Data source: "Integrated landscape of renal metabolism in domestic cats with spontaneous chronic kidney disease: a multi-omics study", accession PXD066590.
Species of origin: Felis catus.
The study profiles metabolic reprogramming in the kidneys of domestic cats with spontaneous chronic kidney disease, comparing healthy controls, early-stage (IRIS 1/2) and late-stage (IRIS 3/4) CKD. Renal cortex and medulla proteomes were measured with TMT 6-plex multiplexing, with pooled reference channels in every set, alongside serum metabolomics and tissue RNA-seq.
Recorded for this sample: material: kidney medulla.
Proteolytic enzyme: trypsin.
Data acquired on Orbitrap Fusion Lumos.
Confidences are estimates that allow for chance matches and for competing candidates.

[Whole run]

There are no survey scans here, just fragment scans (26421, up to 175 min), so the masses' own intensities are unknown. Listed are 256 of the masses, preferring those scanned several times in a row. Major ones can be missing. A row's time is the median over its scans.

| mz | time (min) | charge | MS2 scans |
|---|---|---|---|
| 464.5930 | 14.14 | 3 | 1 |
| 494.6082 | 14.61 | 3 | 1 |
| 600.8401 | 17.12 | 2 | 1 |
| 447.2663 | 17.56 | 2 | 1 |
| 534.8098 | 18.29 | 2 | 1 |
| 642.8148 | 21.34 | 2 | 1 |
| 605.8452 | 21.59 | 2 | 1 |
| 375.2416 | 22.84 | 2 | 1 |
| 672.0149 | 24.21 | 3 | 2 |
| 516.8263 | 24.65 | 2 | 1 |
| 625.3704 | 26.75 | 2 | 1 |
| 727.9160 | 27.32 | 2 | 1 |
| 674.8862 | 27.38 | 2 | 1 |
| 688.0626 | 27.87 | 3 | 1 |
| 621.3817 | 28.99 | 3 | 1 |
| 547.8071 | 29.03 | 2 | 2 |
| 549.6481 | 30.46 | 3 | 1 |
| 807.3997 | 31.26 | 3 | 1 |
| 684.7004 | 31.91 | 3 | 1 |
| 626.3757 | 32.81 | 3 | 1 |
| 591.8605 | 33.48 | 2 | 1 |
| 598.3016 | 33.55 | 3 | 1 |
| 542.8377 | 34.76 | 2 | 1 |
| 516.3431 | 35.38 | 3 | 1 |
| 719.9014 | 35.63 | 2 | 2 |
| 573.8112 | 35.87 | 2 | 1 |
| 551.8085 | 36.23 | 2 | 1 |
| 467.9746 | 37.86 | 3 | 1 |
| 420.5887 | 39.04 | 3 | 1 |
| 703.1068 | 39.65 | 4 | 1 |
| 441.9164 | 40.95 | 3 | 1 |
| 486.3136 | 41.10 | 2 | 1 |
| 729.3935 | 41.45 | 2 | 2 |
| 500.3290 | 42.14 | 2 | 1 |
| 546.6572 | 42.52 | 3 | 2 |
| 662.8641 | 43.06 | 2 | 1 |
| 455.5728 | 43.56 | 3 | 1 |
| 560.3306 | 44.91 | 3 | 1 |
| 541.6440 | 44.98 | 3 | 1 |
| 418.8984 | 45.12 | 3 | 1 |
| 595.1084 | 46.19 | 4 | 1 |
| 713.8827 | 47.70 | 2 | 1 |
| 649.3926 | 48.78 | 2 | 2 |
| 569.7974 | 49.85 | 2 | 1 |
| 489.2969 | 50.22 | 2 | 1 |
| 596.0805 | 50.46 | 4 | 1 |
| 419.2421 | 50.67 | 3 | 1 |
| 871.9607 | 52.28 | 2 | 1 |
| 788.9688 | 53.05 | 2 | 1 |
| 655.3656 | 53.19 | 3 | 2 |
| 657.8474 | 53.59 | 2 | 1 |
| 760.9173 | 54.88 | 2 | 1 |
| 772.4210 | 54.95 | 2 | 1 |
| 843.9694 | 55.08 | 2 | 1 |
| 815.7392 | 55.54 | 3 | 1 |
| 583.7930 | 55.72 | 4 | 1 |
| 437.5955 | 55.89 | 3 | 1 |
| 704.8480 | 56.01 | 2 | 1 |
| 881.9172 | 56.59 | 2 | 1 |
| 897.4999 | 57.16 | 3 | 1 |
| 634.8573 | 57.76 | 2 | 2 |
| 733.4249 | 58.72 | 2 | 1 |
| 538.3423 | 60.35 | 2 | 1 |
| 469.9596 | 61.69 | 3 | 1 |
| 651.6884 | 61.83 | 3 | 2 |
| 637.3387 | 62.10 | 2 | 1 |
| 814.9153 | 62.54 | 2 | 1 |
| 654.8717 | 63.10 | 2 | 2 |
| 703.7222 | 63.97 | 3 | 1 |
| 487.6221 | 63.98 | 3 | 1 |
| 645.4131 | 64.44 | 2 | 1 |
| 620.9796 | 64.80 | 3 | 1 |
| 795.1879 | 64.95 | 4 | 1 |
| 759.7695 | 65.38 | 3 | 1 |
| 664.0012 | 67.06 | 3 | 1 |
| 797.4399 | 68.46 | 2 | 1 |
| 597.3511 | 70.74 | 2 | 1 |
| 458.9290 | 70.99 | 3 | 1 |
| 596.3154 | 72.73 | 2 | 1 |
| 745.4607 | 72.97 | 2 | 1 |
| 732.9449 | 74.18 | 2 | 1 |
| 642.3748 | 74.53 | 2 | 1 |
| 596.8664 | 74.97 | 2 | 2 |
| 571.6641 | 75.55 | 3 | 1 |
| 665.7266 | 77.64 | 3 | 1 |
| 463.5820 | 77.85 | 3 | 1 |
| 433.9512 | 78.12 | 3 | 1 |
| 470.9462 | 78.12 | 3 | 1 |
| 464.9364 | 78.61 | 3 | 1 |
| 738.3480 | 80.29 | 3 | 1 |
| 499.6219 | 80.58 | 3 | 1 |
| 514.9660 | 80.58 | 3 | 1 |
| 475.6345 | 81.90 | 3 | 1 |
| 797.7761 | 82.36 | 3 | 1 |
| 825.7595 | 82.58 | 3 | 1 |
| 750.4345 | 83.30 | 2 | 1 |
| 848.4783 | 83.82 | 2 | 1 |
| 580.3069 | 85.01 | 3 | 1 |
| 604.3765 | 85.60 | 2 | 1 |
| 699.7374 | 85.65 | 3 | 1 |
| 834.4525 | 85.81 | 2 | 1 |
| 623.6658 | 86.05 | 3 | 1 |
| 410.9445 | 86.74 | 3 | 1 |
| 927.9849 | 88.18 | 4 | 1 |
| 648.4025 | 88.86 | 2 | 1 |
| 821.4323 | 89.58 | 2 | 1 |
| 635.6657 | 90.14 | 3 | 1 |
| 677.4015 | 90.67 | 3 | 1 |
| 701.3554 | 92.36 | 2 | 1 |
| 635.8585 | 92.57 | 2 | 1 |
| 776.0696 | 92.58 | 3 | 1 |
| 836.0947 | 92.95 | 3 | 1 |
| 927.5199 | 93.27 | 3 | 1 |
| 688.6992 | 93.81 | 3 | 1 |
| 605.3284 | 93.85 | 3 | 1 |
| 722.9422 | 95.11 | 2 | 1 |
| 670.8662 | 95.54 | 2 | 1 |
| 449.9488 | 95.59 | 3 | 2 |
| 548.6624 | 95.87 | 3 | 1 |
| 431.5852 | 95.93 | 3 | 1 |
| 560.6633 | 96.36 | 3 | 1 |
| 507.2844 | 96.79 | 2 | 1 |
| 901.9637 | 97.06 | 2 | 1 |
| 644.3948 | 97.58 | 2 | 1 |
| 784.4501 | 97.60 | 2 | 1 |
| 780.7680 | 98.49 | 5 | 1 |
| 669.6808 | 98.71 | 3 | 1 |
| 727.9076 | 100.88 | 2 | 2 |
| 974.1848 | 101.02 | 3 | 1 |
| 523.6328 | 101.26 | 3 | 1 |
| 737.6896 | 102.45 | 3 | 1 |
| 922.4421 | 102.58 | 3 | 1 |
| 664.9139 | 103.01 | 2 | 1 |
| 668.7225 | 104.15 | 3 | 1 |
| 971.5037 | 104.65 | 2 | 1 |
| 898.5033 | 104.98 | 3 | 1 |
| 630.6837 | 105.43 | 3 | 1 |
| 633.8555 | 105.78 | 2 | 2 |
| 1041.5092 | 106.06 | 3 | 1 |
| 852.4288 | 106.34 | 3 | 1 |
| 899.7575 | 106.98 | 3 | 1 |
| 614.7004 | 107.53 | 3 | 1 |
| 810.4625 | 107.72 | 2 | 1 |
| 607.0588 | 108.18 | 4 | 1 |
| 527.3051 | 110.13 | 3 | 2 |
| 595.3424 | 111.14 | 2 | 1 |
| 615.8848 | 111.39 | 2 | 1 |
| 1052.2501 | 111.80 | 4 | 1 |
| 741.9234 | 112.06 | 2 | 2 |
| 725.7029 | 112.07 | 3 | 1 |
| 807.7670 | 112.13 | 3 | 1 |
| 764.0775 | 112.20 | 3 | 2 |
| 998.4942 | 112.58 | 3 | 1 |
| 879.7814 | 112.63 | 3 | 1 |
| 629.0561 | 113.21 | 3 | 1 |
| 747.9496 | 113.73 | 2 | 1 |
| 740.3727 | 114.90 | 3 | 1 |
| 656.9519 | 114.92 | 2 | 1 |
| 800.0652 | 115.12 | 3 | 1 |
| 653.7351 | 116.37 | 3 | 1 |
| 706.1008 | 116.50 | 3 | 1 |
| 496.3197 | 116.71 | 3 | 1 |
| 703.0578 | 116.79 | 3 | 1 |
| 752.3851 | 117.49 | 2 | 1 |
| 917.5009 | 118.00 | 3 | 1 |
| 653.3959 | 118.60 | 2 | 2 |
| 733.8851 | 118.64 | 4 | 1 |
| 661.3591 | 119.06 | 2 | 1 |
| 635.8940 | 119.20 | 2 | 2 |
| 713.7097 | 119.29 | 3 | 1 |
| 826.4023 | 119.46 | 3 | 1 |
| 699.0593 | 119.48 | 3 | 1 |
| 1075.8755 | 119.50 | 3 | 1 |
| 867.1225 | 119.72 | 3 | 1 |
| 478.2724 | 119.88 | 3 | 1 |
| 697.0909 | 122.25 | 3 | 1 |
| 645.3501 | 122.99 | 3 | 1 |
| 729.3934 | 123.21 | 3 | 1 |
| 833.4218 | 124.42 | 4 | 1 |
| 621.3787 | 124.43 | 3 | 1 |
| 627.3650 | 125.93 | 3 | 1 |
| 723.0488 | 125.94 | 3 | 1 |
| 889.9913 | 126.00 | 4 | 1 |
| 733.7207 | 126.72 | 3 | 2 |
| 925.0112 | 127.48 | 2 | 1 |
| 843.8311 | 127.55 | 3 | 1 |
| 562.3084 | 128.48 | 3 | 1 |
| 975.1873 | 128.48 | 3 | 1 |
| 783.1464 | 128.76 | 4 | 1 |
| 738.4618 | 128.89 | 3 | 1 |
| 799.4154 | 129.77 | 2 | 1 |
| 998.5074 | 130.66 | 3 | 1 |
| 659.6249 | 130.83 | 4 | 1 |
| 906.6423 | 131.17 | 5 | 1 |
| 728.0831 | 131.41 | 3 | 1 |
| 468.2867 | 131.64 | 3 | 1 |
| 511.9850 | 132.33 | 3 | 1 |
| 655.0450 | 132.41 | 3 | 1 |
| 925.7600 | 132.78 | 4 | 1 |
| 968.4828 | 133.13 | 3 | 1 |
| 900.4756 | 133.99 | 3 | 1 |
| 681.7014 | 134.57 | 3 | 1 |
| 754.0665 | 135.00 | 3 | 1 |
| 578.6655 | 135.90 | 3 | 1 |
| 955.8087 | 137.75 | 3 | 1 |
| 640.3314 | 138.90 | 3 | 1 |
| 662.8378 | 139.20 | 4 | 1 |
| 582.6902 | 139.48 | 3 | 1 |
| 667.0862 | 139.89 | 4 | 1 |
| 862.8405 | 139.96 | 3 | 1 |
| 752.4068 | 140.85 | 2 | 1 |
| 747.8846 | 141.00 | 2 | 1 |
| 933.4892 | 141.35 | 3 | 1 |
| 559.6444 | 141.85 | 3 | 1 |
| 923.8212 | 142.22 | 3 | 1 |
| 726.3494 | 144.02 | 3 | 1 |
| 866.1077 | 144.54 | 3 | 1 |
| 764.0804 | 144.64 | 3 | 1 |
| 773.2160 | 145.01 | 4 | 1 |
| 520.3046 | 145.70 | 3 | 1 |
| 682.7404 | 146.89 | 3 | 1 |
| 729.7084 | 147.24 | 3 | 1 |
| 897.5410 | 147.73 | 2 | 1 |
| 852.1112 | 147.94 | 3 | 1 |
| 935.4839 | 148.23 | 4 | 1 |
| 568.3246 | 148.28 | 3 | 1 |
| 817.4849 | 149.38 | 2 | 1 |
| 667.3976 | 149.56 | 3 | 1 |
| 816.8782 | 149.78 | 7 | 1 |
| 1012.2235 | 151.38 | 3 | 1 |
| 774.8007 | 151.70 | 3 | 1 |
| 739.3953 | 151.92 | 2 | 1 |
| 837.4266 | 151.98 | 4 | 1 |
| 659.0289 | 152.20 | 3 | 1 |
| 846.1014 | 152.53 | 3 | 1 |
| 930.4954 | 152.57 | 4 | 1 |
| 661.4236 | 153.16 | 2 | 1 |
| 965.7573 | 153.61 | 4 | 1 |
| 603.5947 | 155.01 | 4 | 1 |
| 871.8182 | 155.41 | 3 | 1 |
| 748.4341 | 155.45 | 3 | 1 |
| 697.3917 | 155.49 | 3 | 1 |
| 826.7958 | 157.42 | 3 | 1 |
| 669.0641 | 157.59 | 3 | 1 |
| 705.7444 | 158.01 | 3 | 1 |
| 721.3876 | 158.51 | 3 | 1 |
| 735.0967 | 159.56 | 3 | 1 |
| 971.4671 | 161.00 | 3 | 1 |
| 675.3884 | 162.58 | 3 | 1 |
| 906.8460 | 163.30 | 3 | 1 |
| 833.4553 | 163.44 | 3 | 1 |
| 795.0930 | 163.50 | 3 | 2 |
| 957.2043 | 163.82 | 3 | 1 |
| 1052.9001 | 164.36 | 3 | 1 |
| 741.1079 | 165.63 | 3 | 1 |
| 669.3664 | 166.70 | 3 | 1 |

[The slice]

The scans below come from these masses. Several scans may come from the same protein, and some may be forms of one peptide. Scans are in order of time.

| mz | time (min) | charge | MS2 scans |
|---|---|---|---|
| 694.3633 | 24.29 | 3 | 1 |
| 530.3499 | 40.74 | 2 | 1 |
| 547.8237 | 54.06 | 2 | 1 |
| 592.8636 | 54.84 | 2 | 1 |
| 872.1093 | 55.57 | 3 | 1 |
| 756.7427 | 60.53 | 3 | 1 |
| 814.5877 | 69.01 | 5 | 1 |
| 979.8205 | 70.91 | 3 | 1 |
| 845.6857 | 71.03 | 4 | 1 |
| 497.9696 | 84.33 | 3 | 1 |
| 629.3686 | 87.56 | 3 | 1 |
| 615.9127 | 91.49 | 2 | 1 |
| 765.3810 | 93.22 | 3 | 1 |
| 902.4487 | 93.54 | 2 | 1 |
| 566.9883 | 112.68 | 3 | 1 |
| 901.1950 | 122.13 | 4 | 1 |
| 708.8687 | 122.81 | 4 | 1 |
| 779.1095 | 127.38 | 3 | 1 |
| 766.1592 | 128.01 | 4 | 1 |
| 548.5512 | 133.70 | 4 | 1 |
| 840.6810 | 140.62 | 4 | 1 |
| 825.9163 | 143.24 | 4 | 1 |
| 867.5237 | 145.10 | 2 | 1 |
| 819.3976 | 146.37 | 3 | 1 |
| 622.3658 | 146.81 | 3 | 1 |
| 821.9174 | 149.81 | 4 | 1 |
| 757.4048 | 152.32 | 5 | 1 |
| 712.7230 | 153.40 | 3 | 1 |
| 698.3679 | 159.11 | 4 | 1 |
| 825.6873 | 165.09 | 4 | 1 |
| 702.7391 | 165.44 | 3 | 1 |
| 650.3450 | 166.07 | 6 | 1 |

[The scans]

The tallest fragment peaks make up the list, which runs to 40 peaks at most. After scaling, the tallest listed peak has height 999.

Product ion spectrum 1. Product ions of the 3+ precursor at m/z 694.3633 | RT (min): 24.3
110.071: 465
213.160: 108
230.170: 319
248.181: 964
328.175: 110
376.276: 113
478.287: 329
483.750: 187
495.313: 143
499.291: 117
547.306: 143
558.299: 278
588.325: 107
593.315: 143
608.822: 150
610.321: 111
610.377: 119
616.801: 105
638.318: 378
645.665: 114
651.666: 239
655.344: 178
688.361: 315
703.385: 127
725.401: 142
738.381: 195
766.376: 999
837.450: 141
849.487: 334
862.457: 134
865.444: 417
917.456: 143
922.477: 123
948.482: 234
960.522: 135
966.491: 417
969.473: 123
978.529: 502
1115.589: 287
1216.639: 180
Peak annotations:
y1 +K(tmt)	376.276
y6	849.487
y7 +E	978.529
y8 +H	1115.589
y8^2+	558.299
y9 +T	1216.639
y9^2+	608.822
b2 +(tmt)-FT	478.287
b3 +C(cam)	638.318
b4 +Q	766.376
b5 +V	865.444
b6 +T	966.491
b8^2+ +HE	616.801
y7-H2O	960.522
b6-H2O	948.482
a3	610.321
a4	738.381
a5	837.450
p-H2O^3+	688.361
imm(H)	110.071
whole tag	230.170
Proposed sequence: (tmt)-FTC(cam)QVTHEGSTVEK(tmt) (secure)
Source protein: Ig-like domain-containing protein (A0ABI7XR57)

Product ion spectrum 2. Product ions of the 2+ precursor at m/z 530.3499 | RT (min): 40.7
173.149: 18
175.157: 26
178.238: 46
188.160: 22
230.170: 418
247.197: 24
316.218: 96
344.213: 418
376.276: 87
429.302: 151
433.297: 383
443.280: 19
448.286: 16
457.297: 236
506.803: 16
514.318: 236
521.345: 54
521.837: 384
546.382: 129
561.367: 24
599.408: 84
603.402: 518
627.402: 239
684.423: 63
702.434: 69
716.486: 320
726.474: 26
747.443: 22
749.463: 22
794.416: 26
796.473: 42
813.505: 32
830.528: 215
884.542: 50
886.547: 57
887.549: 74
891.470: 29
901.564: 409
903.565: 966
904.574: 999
Peak annotations: none
Proposed sequence: unknown

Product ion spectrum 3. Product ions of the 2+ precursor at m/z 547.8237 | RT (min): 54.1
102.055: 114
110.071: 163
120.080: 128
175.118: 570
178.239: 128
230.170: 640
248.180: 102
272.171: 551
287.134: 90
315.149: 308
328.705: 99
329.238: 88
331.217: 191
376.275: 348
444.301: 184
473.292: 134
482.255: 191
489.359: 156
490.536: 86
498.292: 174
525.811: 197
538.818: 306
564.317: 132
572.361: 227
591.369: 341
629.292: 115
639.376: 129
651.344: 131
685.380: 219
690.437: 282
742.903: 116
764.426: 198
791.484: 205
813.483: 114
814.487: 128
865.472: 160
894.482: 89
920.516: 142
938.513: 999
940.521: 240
Peak annotations:
y1 +R	175.118
y5	651.344
y6 +L	764.426
b1 +(tmt)-T	331.217
b2 +L	444.301
b3 +F	591.369
b4 +V	690.437
b5 +T	791.484
y2-NH3	287.134
p-H2O^2+	538.818
imm(E)	102.055
imm(F)	120.080
whole tag	230.170
Proposed sequence: (tmt)-TLFVTER (secure)
Source protein: Sidoreflexin (SFXN5, A0ABI7XKP7)

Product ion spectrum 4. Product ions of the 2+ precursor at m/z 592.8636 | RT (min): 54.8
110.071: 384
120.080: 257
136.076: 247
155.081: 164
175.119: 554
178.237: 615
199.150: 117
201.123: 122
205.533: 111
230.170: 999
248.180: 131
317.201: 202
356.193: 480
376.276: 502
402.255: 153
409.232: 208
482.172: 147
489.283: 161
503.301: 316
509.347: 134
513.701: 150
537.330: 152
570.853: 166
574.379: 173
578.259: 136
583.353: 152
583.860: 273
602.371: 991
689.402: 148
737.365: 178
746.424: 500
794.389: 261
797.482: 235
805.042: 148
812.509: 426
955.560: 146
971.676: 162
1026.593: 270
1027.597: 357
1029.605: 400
Peak annotations:
y1 +R	175.119
y5	583.353
y7 +TL	797.482
b1 +(tmt)-S	317.201
b3 +AT	489.283
b4 +L	602.371
b6 +PL	812.509
y3-NH3	356.193
p-H2O^2+	583.860
whole tag	230.170
Proposed sequence: (tmt)-SATLPLPTR (secure)
Source protein: Sorbin and SH3 domain containing 1 (SORBS1, A0ABI7WUS8)

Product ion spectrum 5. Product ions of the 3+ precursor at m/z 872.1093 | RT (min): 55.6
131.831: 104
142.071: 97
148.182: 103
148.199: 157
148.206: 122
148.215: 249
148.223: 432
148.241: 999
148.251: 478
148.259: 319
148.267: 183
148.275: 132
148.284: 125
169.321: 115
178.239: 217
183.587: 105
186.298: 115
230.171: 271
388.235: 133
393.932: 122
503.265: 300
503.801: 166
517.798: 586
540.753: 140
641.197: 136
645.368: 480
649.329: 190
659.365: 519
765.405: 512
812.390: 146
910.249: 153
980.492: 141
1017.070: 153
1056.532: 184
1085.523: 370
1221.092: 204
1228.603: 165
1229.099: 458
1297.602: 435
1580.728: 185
Peak annotations:
y7	649.329
y8 +Y	812.390
y11 +ATT	1085.523
y13 +PD	1297.602
y15 +PW	1580.728
y18^2+ +SSK(tmt)	1056.532
b3 +(tmt)-ASD	503.265
b6^2+ +SSK(tmt)	517.798
b8^2+ +PW	659.365
b10^2+ +PD	765.405
whole tag	230.171
Proposed sequence: (tmt)-ASDSSK(tmt)PWPDATTYTAGSASR (probable)
Source protein: Thyroid hormone receptor associated protein 3 (THRAP3, A0ABI7YUA9)

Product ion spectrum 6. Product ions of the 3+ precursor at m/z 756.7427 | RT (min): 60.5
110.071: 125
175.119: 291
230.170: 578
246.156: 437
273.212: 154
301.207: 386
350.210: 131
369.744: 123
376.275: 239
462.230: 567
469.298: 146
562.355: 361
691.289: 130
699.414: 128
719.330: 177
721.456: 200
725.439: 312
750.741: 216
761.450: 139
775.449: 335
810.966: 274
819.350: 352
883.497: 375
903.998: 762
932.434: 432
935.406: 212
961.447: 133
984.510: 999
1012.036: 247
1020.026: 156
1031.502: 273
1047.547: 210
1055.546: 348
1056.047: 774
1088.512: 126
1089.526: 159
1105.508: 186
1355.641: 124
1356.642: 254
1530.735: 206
Peak annotations:
y1 +R	175.119
y2 +A	246.156
y4 +SE	462.230
y7 +AAD	719.330
y9 +SE	935.406
y11 +GL	1105.508
y16	1530.735
y20^2+	984.510
b1 +(tmt)-A	301.207
b3 +PA	469.298
b5^2+ +IR	369.744
b14^2+	775.449
b15^2+ +A	810.966
b17^2+ +AD	903.998
b19^2+ +SE	1012.036
b20^2+ +A	1047.547
b5-NH3	721.456
a1	273.212
p-H2O^3+	750.741
whole tag	230.170
Proposed sequence: (tmt)-APAIRPGGTLGLSEAADSEAR (secure)
Source protein: FACT complex subunit SSRP1 (TNKS1BP1, A0ABI7YJM3)
Apparently also in the isolation window: (tmt)-GDEC(cam)QLVGPAQPSHWK(tmt) [z=3] - y1 376.275, y2 562.355, b4 691.289, y3 699.414, b5 819.350, y5 883.497, b6 932.434, b7 1031.502

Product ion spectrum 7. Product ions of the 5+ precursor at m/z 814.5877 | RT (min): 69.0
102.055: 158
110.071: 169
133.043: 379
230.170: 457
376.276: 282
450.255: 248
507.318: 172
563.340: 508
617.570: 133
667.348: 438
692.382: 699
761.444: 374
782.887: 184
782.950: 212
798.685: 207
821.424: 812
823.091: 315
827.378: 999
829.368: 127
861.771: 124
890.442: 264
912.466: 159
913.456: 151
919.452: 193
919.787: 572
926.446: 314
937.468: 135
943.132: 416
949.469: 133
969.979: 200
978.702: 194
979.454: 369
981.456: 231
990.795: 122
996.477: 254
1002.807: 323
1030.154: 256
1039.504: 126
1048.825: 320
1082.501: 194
Peak annotations:
y1 +K(tmt)	376.276
y2 +M	507.318
y3 +C(cam)	667.348
y4 +C(cam)	827.378
y5 +V	926.446
y14^3+	823.091
y16^3+ +SD	890.442
y17^3+ +S	919.452
y18^3+ +A	943.132
y19^3+ +C(cam)	996.477
y20^3+ +T	1030.154
b2 +(tmt)-YG	450.255
b3 +L	563.340
b4 +E	692.382
b5 +E	821.424
b6 +C(cam)	981.456
b7 +T	1082.501
b19^3+	949.469
b20^3+ +C(cam)	1002.807
imm(E)	102.055
imm(H)	110.071
imm(C(cam))	133.043
whole tag	230.170
y17^3+ M+1	919.787
Proposed sequence: (tmt)-YGLEEC(cam)TC(cam)ASSDGK(tmt)DDK(tmt)ELC(cam)HVC(cam)C(cam)MK(tmt) (secure)
Source protein: Disintegrin and metalloproteinase domain-containing protein 10 (ADAM10, A0ABI7YMQ8)

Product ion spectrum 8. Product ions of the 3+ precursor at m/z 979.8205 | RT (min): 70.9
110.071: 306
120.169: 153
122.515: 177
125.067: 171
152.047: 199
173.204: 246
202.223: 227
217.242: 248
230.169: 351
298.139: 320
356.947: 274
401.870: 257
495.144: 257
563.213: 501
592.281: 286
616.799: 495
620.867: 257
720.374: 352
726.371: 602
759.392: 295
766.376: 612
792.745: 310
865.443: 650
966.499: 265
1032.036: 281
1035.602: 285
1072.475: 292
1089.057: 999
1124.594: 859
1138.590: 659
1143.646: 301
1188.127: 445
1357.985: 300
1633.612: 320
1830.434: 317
Compared with scan 1, this peptide measures about 856.37 Da heavier. The peaks in common include scan 1's b4, b5, b6 and b8^2+.
Peak annotations:
y5	563.213
b4	766.376
b5 +V	865.443
b6 +T	966.499
b8^2+ +HE	616.799
b14^2+	1032.036
b15^2+ +N	1089.057
b16^2+ +V	1138.590
b17^2+ +V	1188.127
int. PAE	298.139
imm(H)	110.071
whole tag	230.169
Proposed sequence: (tmt)-FTC(cam)QVTHEGSTVEK(tmt)NVVPAEC(cam)S (probable)
Source protein: a variant or close relative of Ig-like domain-containing protein (A0ABI7XR57)

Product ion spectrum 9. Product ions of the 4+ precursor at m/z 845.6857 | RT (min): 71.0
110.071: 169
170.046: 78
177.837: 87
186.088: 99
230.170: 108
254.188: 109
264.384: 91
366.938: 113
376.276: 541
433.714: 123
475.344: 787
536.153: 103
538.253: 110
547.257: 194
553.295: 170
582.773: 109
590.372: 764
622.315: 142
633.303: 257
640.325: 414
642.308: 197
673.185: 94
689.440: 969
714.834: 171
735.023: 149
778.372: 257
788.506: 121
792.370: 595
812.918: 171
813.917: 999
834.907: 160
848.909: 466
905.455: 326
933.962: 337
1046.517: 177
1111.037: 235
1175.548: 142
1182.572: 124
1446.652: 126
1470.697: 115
Peak annotations:
y1 +K(tmt)	376.276
y2 +V	475.344
y3 +D	590.372
y4 +V	689.440
y5 +V	788.506
b3 +(tmt)-EGH	553.295
b4 +S	640.325
b6^2+ +PE	433.714
b10	1182.572
b11^2+ +T	642.308
b13^2+ +YH	792.370
b14^2+ +L	848.909
b15^2+ +L	905.455
b16^2+ +G	933.962
b18^2+ +PQ	1046.517
b19^2+ +E	1111.037
b4-H2O	622.315
b9-H2O^2+	547.257
b10-H2O^2+	582.773
b11-H2O^2+	633.303
b12-H2O^2+	714.834
int. GQ	186.088
imm(H)	110.071
whole tag	230.170
Proposed sequence: (tmt)-EGHSPEGSTATYHLLGPQEEGQGVVDVK(tmt) (secure)
Source protein: Peroxisomal membrane protein PEX14 (PEX14, A0ABI8A219)

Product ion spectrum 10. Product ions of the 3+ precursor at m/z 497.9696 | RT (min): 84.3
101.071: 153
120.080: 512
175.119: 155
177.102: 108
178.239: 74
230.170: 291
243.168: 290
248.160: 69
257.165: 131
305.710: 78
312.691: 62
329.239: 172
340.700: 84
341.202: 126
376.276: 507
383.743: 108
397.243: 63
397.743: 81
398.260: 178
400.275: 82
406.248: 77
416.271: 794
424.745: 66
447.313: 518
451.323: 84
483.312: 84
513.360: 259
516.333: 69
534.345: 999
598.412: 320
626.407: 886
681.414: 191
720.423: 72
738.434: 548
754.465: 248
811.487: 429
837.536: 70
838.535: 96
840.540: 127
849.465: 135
Peak annotations:
y1 +K(tmt)	376.276
y2 +A	447.313
y3 +S	534.345
y4 +F	681.414
y5 +G	738.434
b1 +(tmt)-V	329.239
b2 +S	416.271
b4 +PI	626.407
b5 +Q	754.465
b6 +G	811.487
y3-H2O	516.333
y5-H2O	720.423
y6-NH3	849.465
y6-H2O^2+	424.745
b2-H2O	398.260
a4	598.412
imm(Q)	101.071
imm(F)	120.080
whole tag	230.170
Proposed sequence: (tmt)-VSPIQGFSAK(tmt) (secure)
Source protein: Cytochrome c oxidase subunit 4 (COX4I1, A0ABI7WGZ5)

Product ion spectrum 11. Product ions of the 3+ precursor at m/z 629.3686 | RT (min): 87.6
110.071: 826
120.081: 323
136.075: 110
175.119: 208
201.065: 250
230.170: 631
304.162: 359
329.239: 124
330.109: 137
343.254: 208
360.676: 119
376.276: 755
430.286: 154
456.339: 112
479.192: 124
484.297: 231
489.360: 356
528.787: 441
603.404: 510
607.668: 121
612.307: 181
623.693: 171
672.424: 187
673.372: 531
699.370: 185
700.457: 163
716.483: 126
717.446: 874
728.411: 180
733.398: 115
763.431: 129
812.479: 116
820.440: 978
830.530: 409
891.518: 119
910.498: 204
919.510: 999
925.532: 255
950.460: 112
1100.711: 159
Peak annotations:
y1 +K(tmt)	376.276
y2 +L	489.360
y3 +N	603.404
y4 +N	717.446
y5 +I	830.530
y6^2+ +H	484.297
b1 +(tmt)-V	329.239
b2 +T	430.286
b4 +NE	673.372
b5 +F	820.440
b6 +V	919.510
b7^2+ +H	528.787
b10^2+ +INN	699.370
a6	891.518
p-NH3^3+	623.693
imm(H)	110.071
imm(F)	120.081
whole tag	230.170
Proposed sequence: (tmt)-VTNEFVHINNLK(tmt) (secure)
Source protein: Serine/threonine-protein phosphatase (PPP6C, A0ABI7ZWS4)

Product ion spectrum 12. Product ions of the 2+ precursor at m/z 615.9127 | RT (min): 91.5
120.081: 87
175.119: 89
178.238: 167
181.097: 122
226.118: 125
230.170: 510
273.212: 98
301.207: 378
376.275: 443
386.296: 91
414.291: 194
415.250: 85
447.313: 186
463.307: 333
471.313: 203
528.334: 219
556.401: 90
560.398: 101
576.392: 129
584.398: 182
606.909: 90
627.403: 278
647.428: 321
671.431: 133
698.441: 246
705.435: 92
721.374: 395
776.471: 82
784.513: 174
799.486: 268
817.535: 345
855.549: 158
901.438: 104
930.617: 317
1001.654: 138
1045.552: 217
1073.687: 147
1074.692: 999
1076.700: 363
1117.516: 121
Peak annotations:
y1 +K(tmt)	376.275
y2 +A	447.313
y3 +L	560.398
y4 +S	647.428
y6 +GI	817.535
y7 +I	930.617
b1 +(tmt)-A	301.207
b2 +I	414.291
b3 +G	471.313
b4 +I	584.398
b5 +S	671.431
b6 +L	784.513
b7 +A	855.549
a1	273.212
a2	386.296
a4	556.401
p-H2O^2+	606.909
whole tag	230.170
Proposed sequence: (tmt)-AIGISLAK(tmt) (secure)
Source protein: AU RNA binding methylglutaconyl-CoA hydratase (AUH, A0ABI7WX74)

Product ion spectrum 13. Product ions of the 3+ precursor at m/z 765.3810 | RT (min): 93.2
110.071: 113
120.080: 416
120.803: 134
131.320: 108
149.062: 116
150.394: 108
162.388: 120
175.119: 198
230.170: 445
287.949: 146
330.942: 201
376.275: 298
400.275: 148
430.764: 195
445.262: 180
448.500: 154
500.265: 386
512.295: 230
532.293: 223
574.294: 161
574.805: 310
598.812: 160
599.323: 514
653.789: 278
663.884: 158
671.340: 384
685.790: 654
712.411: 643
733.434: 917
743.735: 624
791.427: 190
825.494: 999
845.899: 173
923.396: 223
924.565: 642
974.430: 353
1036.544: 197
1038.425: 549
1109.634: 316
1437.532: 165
Peak annotations:
y1 +R	175.119
y4 +HTV	512.295
y5 +S	599.323
y6 +L	712.411
y7 +L	825.494
y8 +V	924.565
y10 +NA	1109.634
b2 +(tmt)-SQ	445.262
b3 +S	532.293
b6 +M(ox)ED	923.396
b7 +D	1038.425
b7-CH4SO	974.430
imm(H)	110.071
imm(F)	120.080
whole tag	230.170
Proposed sequence: (tmt)-SQSM(ox)EDDFNAVLLSHTVR (secure)
Source protein: Secreted phosphoprotein 1 (SPP1, A0ABI7YLQ3)

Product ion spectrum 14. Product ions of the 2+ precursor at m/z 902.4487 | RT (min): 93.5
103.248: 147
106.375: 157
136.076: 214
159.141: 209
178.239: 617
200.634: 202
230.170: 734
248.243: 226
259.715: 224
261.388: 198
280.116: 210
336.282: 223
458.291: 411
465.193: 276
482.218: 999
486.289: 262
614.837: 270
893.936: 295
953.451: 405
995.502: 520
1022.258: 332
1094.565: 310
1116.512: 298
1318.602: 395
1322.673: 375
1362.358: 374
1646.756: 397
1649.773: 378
Peak annotations:
y3 +C(cam)FR	482.218
y8	953.451
y9 +Y	1116.512
y11 +TT	1318.602
b3 +(tmt)-AGQ	486.289
b8	995.502
b9 +V	1094.565
b11 +ID	1322.673
y3-NH3	465.193
a3	458.291
p-NH3^2+	893.936
imm(Y)	136.076
whole tag	230.170
Proposed sequence: (tmt)-AGQTTYSGVIDC(cam)FR (probable)
Source protein: EF-hand domain-containing protein (SLC25A12, A0ABI7Z8B5)

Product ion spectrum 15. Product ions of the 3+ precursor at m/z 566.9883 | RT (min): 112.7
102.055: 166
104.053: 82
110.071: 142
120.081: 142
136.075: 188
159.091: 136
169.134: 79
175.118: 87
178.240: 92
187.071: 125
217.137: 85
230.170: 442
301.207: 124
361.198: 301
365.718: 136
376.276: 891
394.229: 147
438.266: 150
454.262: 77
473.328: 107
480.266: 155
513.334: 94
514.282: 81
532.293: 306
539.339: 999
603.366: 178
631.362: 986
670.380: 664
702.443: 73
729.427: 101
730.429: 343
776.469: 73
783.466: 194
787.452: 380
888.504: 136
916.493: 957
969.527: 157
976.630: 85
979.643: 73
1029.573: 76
Peak annotations:
y1 +K(tmt)	376.276
y2 +Y	539.339
y3 +M	670.380
y4 +L	783.466
y6 +GE	969.527
b4	532.293
b5 +V	631.362
b6 +V	730.429
b7 +G	787.452
b8 +E	916.493
b9 +L	1029.573
b4-H2O	514.282
a5	603.366
a8	888.504
int. GE	187.071
imm(E)	102.055
imm(M)	104.053
imm(Y)	136.075
whole tag	230.170
Proposed sequence: (tmt)-GTGSVVGELMYK(tmt) (secure)
Source protein: EF-hand domain-containing protein (SLC25A12, A0ABI7Z8B5)

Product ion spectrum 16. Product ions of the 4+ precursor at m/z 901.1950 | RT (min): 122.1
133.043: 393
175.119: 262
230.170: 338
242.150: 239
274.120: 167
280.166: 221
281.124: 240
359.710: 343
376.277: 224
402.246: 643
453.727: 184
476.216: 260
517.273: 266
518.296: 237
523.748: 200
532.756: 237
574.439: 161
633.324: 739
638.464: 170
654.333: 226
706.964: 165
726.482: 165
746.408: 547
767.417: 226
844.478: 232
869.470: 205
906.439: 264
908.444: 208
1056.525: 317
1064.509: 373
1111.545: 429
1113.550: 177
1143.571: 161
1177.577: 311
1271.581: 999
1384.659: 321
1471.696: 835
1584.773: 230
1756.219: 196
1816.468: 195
Peak annotations:
y1 +R	175.119
y4 +AGV	402.246
y5 +D	517.273
y6 +H	654.333
y7 +L	767.417
y10 +TNE	1111.545
y11 +C(cam)	1271.581
y12 +L	1384.659
y13 +S	1471.696
y14 +L	1584.773
y19^2+	1056.525
y20^2+ +N	1113.550
b2 +C(cam)K(tmt)	518.296
b3 +D	633.324
b4 +I	746.408
b5 +C(cam)	906.439
b5^2+	453.727
b7 +SA	1064.509
b7^2+	532.756
b7-H2O^2+	523.748
a1	133.043
int. LQ	242.150
int. IC(cam)	274.120
whole tag	230.170
Proposed sequence: C(cam)K(tmt)DIC(cam)SALQANPSLTELSLC(cam)TNELHDAGVR (secure)
Source protein: Ribonuclease inhibitor (RNH1, A0ABI7W5Q9)

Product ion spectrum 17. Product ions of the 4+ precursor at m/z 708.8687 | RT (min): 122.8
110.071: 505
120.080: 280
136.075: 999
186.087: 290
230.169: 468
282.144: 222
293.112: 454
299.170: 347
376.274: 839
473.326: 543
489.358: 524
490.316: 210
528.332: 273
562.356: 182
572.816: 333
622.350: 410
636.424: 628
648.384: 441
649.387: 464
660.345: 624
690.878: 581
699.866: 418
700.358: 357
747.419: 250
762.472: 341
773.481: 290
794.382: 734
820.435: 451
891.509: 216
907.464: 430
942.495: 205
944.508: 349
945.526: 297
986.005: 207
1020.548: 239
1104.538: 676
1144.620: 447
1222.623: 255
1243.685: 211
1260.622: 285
Peak annotations:
y1 +K(tmt)	376.274
y2 +I	489.358
y3 +F	636.424
y4 +H	773.481
y6 +GD	945.526
y8 +AQ	1144.620
y8^2+	572.816
y9 +V	1243.685
y9^2+	622.350
y10^2+ +H	690.878
y11^2+ +L	747.419
y14^2+ +NFE	942.495
y15^2+ +S	986.005
b2 +QG	186.087
b3 +L	299.170
b3-NH3	282.144
int. YE	293.112
imm(H)	110.071
imm(F)	120.080
imm(Y)	136.075
whole tag	230.169
Proposed sequence: QGLYELSASNFELHVAQGDHFIK(tmt) (secure)
Source protein: protein disulfide-isomerase (TXNDC5, A0ABI7XHH0)

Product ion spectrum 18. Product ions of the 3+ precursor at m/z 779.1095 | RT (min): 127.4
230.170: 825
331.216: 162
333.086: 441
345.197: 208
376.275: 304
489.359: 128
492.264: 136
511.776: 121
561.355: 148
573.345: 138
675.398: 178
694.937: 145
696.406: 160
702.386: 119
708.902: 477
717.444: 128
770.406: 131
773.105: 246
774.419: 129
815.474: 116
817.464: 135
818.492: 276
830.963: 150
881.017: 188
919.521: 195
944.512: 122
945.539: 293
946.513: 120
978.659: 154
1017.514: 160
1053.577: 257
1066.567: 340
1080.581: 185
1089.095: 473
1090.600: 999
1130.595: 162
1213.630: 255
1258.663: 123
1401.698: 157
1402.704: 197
Peak annotations:
y1 +K(tmt)	376.275
y3 +GQ	561.355
y4 +N	675.398
y6 +ML	919.521
y8^2+ +K(tmt)D	696.406
y10^2+ +LE	817.464
y12^2+ +EE	946.513
b1 +(tmt)-T	331.216
b3 +IE	573.345
b4 +E	702.386
b5 +L	815.474
b6 +E	944.512
b8^2+ +K(tmt)D	708.902
b9^2+ +M	774.419
b10^2+ +L	830.963
y7-NH3	1017.514
p-H2O^3+	773.105
whole tag	230.170
Proposed sequence: (tmt)-TIEELEK(tmt)DMLNGQK(tmt) (secure)
Source protein: Glycerol-3-phosphate dehydrogenase [NAD(+)] (GPD1L, A0ABI7WYZ4)

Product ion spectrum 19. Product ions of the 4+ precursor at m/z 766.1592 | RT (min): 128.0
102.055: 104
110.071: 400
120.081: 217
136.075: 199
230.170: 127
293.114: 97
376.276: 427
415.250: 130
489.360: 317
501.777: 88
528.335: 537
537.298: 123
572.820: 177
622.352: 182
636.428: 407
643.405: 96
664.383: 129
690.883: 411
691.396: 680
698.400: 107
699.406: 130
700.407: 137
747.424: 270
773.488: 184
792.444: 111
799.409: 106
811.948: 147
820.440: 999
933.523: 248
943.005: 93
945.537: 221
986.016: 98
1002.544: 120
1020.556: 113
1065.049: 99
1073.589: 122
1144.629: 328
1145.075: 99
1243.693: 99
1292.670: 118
Relative to scan 17, this peptide measures about 229.16 Da heavier. Shared peaks include that scan's y6, y8, y8^2+, y9, y9^2+, y10^2+, y11^2+ and y15^2+. Shifted by that mass: scan 17's b2 to 415.250, b3 to 528.335.
Peak annotations:
y1 +K(tmt)	376.276
y2 +I	489.360
y3 +F	636.428
y4 +H	773.488
y6 +GD	945.537
y7 +Q	1073.589
y7^2+	537.298
y8 +A	1144.629
y8^2+	572.820
y9 +V	1243.693
y9^2+	622.352
y10^2+ +H	690.883
y11^2+ +L	747.424
y12^2+ +E	811.948
y15^2+ +SNF	986.016
y17^2+ +SA	1065.049
b2 +(tmt)-QG	415.250
b3 +L	528.335
b4 +Y	691.396
b5 +E	820.440
b6 +L	933.523
b7 +S	1020.556
b10 +ASN	1292.670
b19^2+	1145.075
b7-H2O	1002.544
a5	792.444
int. YE	293.114
imm(E)	102.055
imm(H)	110.071
imm(F)	120.081
imm(Y)	136.075
whole tag	230.170
Proposed sequence: (tmt)-QGLYELSASNFELHVAQGDHFIK(tmt) (secure)
Source protein: protein disulfide-isomerase (TXNDC5, A0ABI7XHH0)

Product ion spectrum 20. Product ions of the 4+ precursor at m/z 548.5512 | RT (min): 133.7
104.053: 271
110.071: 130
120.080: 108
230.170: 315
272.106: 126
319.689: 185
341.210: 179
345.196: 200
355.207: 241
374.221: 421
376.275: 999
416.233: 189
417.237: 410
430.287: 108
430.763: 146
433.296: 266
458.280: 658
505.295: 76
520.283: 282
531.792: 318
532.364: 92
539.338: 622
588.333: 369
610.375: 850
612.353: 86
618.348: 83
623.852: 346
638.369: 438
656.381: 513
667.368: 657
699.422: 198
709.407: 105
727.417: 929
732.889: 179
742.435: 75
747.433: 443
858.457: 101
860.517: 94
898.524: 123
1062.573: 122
Peak annotations:
y1 +K(tmt)	376.275
y2 +Y	539.338
y3 +A	610.375
y4 +H	747.433
y4^2+	374.221
y5 +L	860.517
y5^2+	430.763
y7 +SD	1062.573
y7^2+	531.792
y8^2+ +L	588.333
y9^2+ +A	623.852
y9^3+	416.233
y10^2+ +S	667.368
y11^2+ +M	732.889
b1 +(tmt)-D	345.196
b2 +L	458.280
b4 +PT	656.381
b5 +A	727.417
b6 +M	858.457
b4-H2O	638.369
b5-H2O	709.407
a2	430.287
a5	699.422
imm(M)	104.053
imm(H)	110.071
whole tag	230.170
Proposed sequence: (tmt)-DLPTAMSALSDLHAYK(tmt) (secure)
Source protein: Hemoglobin subunit alpha (HBA, P07405) (or a close relative)

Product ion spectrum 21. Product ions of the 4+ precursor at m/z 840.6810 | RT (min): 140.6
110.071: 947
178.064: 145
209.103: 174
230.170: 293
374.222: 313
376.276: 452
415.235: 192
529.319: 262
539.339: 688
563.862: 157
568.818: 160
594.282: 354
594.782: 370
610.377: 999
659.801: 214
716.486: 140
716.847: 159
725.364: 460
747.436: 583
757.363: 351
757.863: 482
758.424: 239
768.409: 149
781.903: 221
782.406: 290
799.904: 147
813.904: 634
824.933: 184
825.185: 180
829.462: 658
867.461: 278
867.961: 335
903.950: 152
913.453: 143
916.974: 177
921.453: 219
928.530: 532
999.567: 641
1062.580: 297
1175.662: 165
Against scan 20, the neutral mass is about 1168.52 Da heavier. Recurring here: scan 20's y1, y2, y3, y4, y4^2+ and y7.
Peak annotations:
y1 +K(tmt)	376.276
y2 +Y	539.339
y3 +A	610.377
y4 +H	747.436
y4^2+	374.222
y7 +SDL	1062.580
y8 +L	1175.662
y12^2+	768.409
y14^2+ +PT	867.461
b3 +(tmt)-DAL	529.319
b5 +TQ	758.424
b6 +A	829.462
b7 +V	928.530
b8 +A	999.567
b9^2+ +H	568.818
b12^2+ +M(ox)DD	757.363
b13^2+ +L	813.904
b15-H2O^2+	903.950
int. AH	209.103
imm(H)	110.071
whole tag	230.170
b12^2+ M+1	757.863
y14^2+ M+1	867.961
Proposed sequence: (tmt)-DALTQAVAHM(ox)DDLPTAMSALSDLHAYK(tmt) (secure)
Source protein: Hemoglobin subunit alpha (HBA, P07405) (or a close relative)

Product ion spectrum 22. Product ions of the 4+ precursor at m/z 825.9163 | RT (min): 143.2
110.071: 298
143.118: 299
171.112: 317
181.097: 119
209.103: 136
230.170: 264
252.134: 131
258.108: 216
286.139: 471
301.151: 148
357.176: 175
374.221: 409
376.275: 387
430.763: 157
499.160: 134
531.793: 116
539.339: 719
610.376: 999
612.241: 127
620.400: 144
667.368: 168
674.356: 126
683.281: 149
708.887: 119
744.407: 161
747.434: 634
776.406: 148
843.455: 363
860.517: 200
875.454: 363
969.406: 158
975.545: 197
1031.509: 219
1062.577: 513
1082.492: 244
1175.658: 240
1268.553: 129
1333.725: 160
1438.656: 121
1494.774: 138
Compared with scan 21, this peptide measures about 59.06 Da lighter. The peaks in common include that scan's y1, y2, y3, y4, y4^2+, y7 and y8.
Peak annotations:
y1 +K(tmt)	376.275
y2 +Y	539.339
y3 +A	610.376
y4 +H	747.434
y4^2+	374.221
y5 +L	860.517
y5^2+	430.763
y6 +D	975.545
y7 +S	1062.577
y7^2+	531.793
y8 +L	1175.658
y10 +SA	1333.725
y10^2+	667.368
y12^2+ +AM(ox)	776.406
y14^2+ +PT	875.454
b2 +VA	171.112
b3 +D	286.139
b4 +A	357.176
b14	1438.656
y12-CH4SO^2+	744.407
y14-CH4SO^2+	843.455
a2	143.118
int. AH	209.103
int. ADA	258.108
int. TQA	301.151
int. HMDD	499.160
imm(H)	110.071
whole tag	230.170
Proposed sequence: VADALTQAVAHMDDLPTAM(ox)SALSDLHAYK(tmt) (secure)
Source protein: Hemoglobin subunit alpha (HBA, P07405) (or a close relative)

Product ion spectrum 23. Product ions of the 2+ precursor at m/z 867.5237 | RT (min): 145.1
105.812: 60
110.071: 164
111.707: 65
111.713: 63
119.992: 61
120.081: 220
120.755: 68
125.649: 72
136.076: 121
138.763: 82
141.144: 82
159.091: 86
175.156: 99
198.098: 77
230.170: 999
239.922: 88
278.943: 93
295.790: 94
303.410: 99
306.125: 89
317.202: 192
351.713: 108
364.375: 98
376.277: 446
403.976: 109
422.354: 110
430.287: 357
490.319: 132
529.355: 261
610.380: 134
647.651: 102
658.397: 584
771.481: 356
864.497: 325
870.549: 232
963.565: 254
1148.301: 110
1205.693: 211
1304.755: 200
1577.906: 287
Peak annotations:
y1 +K(tmt)	376.277
y2 +N	490.319
y6	864.497
y7 +V	963.565
y9 +EL	1205.693
y10 +V	1304.755
b1 +(tmt)-S	317.202
b2 +I	430.287
b3 +V	529.355
b4 +E	658.397
b5 +L	771.481
b6 +V	870.549
whole tag	230.170
Proposed sequence: (tmt)-SIVELVSSSLNK(tmt) (secure)
Source protein: inorganic diphosphatase (PPA2, A0ABI7ZF46)

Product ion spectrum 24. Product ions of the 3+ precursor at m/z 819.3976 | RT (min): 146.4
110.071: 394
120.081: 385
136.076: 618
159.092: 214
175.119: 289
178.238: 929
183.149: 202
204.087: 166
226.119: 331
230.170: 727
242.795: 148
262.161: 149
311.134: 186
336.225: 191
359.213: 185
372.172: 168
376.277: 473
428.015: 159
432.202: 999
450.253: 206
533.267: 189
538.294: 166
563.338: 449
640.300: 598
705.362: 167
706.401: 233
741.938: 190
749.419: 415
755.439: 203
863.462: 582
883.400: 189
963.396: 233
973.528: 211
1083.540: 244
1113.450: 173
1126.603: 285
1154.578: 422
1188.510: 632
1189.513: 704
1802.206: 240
Peak annotations:
y1 +R	175.119
y3 +PC(cam)	432.202
y7	963.396
y9 +PQ	1188.510
b2 +(tmt)-GY	450.253
b3 +I	563.338
b4 +W	749.419
b5 +N	863.462
b7 +YG	1083.540
b8 +A	1154.578
imm(Y)	136.076
imm(W)	159.092
whole tag	230.170
y9 M+1	1189.513
Proposed sequence: (tmt)-GYIWNYGALPQTWEDPC(cam)R selected as M+1 (secure)
Source protein: inorganic diphosphatase (PPA2, A0ABI7ZF46)

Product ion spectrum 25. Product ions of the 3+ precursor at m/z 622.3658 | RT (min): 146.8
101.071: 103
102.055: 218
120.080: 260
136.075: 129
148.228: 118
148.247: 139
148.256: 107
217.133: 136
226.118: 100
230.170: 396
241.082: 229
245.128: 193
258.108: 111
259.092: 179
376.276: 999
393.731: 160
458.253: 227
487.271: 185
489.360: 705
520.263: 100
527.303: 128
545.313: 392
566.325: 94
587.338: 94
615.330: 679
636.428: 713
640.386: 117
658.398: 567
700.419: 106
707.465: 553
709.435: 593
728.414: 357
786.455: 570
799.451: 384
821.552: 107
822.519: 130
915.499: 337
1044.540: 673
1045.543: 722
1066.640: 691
Peak annotations:
y6	709.435
y7 +L	822.519
y9 +PF	1066.640
b3 +(tmt)-AGE	487.271
b4 +Q	615.330
b5 +L	728.414
b6 +A	799.451
a4	587.338
a5	700.419
imm(Q)	101.071
imm(E)	102.055
imm(F)	120.080
whole tag	230.170
Proposed sequence: (tmt)-AGEQLAPFLPQLVPR (probable)
Source protein: Ecm29 proteasome adaptor and scaffold (ECPAS, A0ABI7WG39)
Apparently also in the isolation window: (tmt)-VESLQEEIAFLK(tmt) [z=3] - y1 376.276, y2 489.360, b3 545.313, y3 636.428, b4 658.398, y4 707.465, b5 786.455, b6 915.499, b7 1044.540

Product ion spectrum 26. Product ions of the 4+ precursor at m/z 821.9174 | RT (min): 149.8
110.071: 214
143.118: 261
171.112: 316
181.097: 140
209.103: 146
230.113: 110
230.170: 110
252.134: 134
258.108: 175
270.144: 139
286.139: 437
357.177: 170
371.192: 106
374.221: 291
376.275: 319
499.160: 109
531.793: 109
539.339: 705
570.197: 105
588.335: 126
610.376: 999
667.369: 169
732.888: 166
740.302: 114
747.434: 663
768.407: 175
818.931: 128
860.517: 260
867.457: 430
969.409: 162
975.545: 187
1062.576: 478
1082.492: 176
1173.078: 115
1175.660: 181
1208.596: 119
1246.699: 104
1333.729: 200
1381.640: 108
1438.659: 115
Relative to scan 22, this peptide measures about 16.00 Da lighter. Shared peaks include scan 22's y4^2+, y5, y6, y7, y7^2+, y8, y10 and y10^2+. Moved by the same mass, divided by the ion's charge: that scan's y12^2+ to 768.407, y14^2+ to 867.457.
Peak annotations:
y1 +K(tmt)	376.275
y2 +Y	539.339
y3 +A	610.376
y4 +H	747.434
y4^2+	374.221
y5 +L	860.517
y6 +D	975.545
y7 +S	1062.576
y7^2+	531.793
y8 +L	1175.660
y8^2+	588.335
y9 +A	1246.699
y10 +S	1333.729
y10^2+	667.369
y11^2+ +M	732.888
y12^2+ +A	768.407
y13^2+ +T	818.931
y14^2+ +P	867.457
y19^2+	1173.078
b2 +VA	171.112
b3 +D	286.139
b4 +A	357.177
b14	1438.659
a2	143.118
int. AH	209.103
int. TQ	230.113
int. PTA-H2O	252.134
int. ADA	258.108
int. PTA	270.144
int. ADAL	371.192
int. HMDD	499.160
imm(H)	110.071
whole tag	230.170
Proposed sequence: VADALTQAVAHMDDLPTAMSALSDLHAYK(tmt) (secure)
Source protein: Hemoglobin subunit alpha (HBA, P07405) (or a close relative)

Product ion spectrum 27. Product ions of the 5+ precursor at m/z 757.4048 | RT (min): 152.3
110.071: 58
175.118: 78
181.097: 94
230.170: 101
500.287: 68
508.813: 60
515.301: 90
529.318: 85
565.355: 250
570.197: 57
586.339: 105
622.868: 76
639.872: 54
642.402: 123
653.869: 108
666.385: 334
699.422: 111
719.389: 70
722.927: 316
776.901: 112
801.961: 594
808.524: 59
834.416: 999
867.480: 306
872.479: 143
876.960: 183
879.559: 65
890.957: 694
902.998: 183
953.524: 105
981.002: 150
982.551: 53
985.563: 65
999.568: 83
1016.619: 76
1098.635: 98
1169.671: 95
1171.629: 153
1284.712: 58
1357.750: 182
Peak annotations:
y1 +R	175.118
y4 +YK(tmt)L	808.524
y5 +A	879.559
y6 +H	1016.619
y6^2+	508.813
y7^2+ +L	565.355
y8^2+ +D	622.868
y9^2+ +S	666.385
y10^2+ +L	722.927
y12^2+ +SA	801.961
y13^2+ +M	867.480
y14^2+ +A	902.998
y15^2+ +T	953.524
b3 +(tmt)-VAD	515.301
b4 +A	586.339
b5 +L	699.422
b8 +TQA	999.568
b9 +V	1098.635
b10 +A	1169.671
b11^2+ +H	653.869
b12^2+ +M	719.389
b13^2+ +D	776.901
b14^2+ +D	834.416
b15^2+ +L	890.957
b17-H2O^2+	981.002
imm(H)	110.071
whole tag	230.170
Proposed sequence: (tmt)-VADALTQAVAHMDDLPTAMSALSDLHAYK(tmt)LR (secure)
Source protein: Hemoglobin subunit alpha (HBA, P07405) (or a close relative)

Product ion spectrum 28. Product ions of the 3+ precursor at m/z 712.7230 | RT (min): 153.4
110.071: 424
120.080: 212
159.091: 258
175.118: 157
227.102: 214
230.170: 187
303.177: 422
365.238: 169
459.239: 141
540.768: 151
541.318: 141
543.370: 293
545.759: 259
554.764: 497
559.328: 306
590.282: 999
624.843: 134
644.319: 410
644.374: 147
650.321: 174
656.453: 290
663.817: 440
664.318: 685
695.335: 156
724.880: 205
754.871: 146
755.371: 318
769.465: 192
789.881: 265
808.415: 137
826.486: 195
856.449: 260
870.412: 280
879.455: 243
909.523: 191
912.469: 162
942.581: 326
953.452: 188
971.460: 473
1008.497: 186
Peak annotations:
y1 +R	175.118
y5	695.335
y6 +L	808.415
y7 +A	879.455
y8 +E	1008.497
b3 +(tmt)-TLV	543.370
b4 +L	656.453
b7 +TGQ	942.581
imm(W)	159.091
whole tag	230.170
Proposed sequence: (tmt)-TLVLTGQWEALYDEIR (secure)
Source protein: deoxyribose-phosphate aldolase (DERA, A0ABI7Z4I7)

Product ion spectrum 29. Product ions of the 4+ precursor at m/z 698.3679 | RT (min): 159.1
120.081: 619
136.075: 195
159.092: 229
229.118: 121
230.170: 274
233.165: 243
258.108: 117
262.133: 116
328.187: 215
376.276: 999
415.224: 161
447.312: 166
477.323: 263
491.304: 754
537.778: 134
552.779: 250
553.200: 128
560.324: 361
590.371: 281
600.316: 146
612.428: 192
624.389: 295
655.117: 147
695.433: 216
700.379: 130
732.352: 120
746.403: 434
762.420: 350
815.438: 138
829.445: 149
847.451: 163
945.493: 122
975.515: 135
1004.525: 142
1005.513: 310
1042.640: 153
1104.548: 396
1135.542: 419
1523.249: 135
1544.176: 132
Peak annotations:
y1 +K(tmt)	376.276
y2 +D	491.304
y3 +V	590.371
y5 +GD	762.420
y7 +NE	1005.513
b4	560.324
b5 +W	746.403
b6 +T	847.451
b7 +Q	975.515
b8 +E	1104.548
b6-H2O	829.445
int. DL	229.118
int. QE	258.108
int. IVD	328.187
imm(W)	159.092
whole tag	230.170
Proposed sequence: (tmt)-AGTTWTQEIVDLIQNEGDVDK(tmt) (secure)
Source protein: Sulfotransferase (SULT1C4, A0ABI7VZS8)

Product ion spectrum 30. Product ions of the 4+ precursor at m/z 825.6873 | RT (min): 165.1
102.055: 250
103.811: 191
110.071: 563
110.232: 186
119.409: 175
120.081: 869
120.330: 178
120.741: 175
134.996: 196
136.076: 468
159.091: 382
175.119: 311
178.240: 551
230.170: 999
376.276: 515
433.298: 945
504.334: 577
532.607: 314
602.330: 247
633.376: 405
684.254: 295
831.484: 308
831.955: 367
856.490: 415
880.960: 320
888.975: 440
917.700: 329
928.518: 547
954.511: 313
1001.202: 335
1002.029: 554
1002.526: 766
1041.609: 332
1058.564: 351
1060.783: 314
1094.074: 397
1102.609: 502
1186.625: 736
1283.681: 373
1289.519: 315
Peak annotations:
y1 +K(tmt)	376.276
y2 +G	433.298
y3 +A	504.334
y4 +E	633.376
y15^2+	954.511
y19^2+	1186.625
b6	928.518
b7 +L	1041.609
b13^2+	888.975
b15^2+ +PE	1002.029
b16^2+ +L	1058.564
b17^2+ +A	1094.074
imm(E)	102.055
imm(F)	120.081
imm(Y)	136.076
whole tag	230.170
b15^2+ M+1	1002.526
Proposed sequence: (tmt)-IDDLLELYMGIRDPELATTMFEAGK(tmt) (probable)
Source protein: PDZ domain-containing protein (GIPC2, A0ABI7XIZ9)

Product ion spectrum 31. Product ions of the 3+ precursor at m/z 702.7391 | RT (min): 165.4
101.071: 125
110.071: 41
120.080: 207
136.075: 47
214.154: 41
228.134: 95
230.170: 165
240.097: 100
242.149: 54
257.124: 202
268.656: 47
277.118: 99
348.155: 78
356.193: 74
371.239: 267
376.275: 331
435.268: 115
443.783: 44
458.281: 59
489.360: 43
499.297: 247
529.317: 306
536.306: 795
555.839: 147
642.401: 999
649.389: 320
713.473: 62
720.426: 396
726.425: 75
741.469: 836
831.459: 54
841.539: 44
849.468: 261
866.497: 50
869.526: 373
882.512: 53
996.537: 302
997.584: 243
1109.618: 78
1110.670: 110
Peak annotations:
y1 +K(tmt)	376.275
y2 +C(cam)	536.306
y2^2+	268.656
y3 +L	649.389
y4 +A	720.426
y5 +E	849.468
y6 +F	996.537
y7 +L	1109.618
b2 +(tmt)-DI	458.281
b3 +A	529.317
b4 +L	642.401
b5 +V	741.469
b6 +Q	869.526
b7 +Q	997.584
b8 +L	1110.670
y5-H2O	831.459
a5	713.473
int. QL-CO	214.154
int. VQ	228.134
int. QL	242.149
int. QQ	257.124
int. FE	277.118
int. FEA	348.155
int. VQQ	356.193
imm(Q)	101.071
imm(F)	120.080
whole tag	230.170
Proposed sequence: (tmt)-DIALVQQLFEALC(cam)K(tmt) (secure)
Source protein: Ecm29 proteasome adaptor and scaffold (ECPAS, A0ABI7WG39)

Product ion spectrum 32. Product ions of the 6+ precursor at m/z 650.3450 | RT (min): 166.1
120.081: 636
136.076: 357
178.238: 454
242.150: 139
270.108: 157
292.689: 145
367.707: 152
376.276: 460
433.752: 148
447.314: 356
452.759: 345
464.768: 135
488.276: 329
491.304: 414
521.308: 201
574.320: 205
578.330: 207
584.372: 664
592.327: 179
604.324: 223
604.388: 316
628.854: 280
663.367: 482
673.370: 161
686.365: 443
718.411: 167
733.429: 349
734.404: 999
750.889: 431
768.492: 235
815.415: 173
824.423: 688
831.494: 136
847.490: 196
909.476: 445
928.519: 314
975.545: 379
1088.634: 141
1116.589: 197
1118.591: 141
Peak annotations: none
Proposed sequence: unidentified

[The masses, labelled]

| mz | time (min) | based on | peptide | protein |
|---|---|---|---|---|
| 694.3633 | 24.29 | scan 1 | (tmt)-FTC(cam)QVTHEGSTVEK(tmt) | Ig-like domain-containing protein (A0ABI7XR57) |
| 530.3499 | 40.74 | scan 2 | no label | - |
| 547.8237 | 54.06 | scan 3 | (tmt)-TLFVTER | SFXN5 |
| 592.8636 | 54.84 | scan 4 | (tmt)-SATLPLPTR | SORBS1 |
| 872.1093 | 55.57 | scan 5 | (tmt)-ASDSSK(tmt)PWPDATTYTAGSASR | THRAP3 |
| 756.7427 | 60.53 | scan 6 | (tmt)-APAIRPGGTLGLSEAADSEAR | TNKS1BP1 |
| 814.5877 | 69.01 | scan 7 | (tmt)-YGLEEC(cam)TC(cam)ASSDGK(tmt)DDK(tmt)ELC(cam)HVC(cam)C(cam)MK(tmt) | ADAM10 |
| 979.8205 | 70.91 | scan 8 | (tmt)-FTC(cam)QVTHEGSTVEK(tmt)NVVPAEC(cam)S | a variant or close relative of Ig-like domain-containing protein (A0ABI7XR57) |
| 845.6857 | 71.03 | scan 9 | (tmt)-EGHSPEGSTATYHLLGPQEEGQGVVDVK(tmt) | PEX14 |
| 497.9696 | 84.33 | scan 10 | (tmt)-VSPIQGFSAK(tmt) | COX4I1 |
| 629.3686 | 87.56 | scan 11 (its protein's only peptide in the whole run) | (tmt)-VTNEFVHINNLK(tmt) | PPP6C (rests on one peptide) |
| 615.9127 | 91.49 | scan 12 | (tmt)-AIGISLAK(tmt) | AUH |
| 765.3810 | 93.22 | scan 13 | (tmt)-SQSM(ox)EDDFNAVLLSHTVR | SPP1 |
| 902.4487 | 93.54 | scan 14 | (tmt)-AGQTTYSGVIDC(cam)FR | SLC25A12 |
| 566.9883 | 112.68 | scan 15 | (tmt)-GTGSVVGELMYK(tmt) | SLC25A12 |
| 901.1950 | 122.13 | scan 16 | C(cam)K(tmt)DIC(cam)SALQANPSLTELSLC(cam)TNELHDAGVR | RNH1 |
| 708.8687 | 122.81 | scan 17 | QGLYELSASNFELHVAQGDHFIK(tmt) | TXNDC5 |
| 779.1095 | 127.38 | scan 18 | (tmt)-TIEELEK(tmt)DMLNGQK(tmt) | GPD1L |
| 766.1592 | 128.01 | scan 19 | (tmt)-QGLYELSASNFELHVAQGDHFIK(tmt) | TXNDC5 |
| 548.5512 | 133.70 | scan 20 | (tmt)-DLPTAMSALSDLHAYK(tmt) | HBA (or a close relative) |
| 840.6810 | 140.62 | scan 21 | (tmt)-DALTQAVAHM(ox)DDLPTAMSALSDLHAYK(tmt) | HBA (or a close relative) |
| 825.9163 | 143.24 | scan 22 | VADALTQAVAHMDDLPTAM(ox)SALSDLHAYK(tmt) | HBA (or a close relative) |
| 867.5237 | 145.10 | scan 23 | (tmt)-SIVELVSSSLNK(tmt) | PPA2 |
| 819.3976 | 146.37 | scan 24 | (tmt)-GYIWNYGALPQTWEDPC(cam)R selected as M+1 | PPA2 |
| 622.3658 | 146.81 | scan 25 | (tmt)-AGEQLAPFLPQLVPR | ECPAS |
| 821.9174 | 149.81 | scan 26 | VADALTQAVAHMDDLPTAMSALSDLHAYK(tmt) | HBA (or a close relative) |
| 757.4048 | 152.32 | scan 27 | (tmt)-VADALTQAVAHMDDLPTAMSALSDLHAYK(tmt)LR | HBA (or a close relative) |
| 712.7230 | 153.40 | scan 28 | (tmt)-TLVLTGQWEALYDEIR | DERA |
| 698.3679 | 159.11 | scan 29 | (tmt)-AGTTWTQEIVDLIQNEGDVDK(tmt) | SULT1C4 |
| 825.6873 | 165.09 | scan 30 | (tmt)-IDDLLELYMGIRDPELATTMFEAGK(tmt) | GIPC2 |
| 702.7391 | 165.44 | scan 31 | (tmt)-DIALVQQLFEALC(cam)K(tmt) | ECPAS |
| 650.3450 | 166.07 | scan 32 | no label | - |

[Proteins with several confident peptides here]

- Scans 1 and 8: 2 peptides of Ig-like domain-containing protein (A0ABI7XR57) or of its close relatives.
- Scans 14 and 15: 2 peptides of EF-hand domain-containing protein (SLC25A12, A0ABI7Z8B5). These scans cover residues 361-372 and 554-567 of its 680 residues.
- Scans 20, 21, 22, 26 and 27: 4 peptides of Hemoglobin subunit alpha (HBA, P07405). These scans cover residues 62-92 of its 141 residues.
- Scans 23 and 24: 2 peptides of inorganic diphosphatase (PPA2, A0ABI7ZF46). These scans cover residues 143-160 and 315-326 of its 342 residues.
- Scans 25 and 31: 2 peptides of Ecm29 proteasome adaptor and scaffold (ECPAS, A0ABI7WG39). These scans cover residues 437-450 and 1112-1126 of its 1845 residues.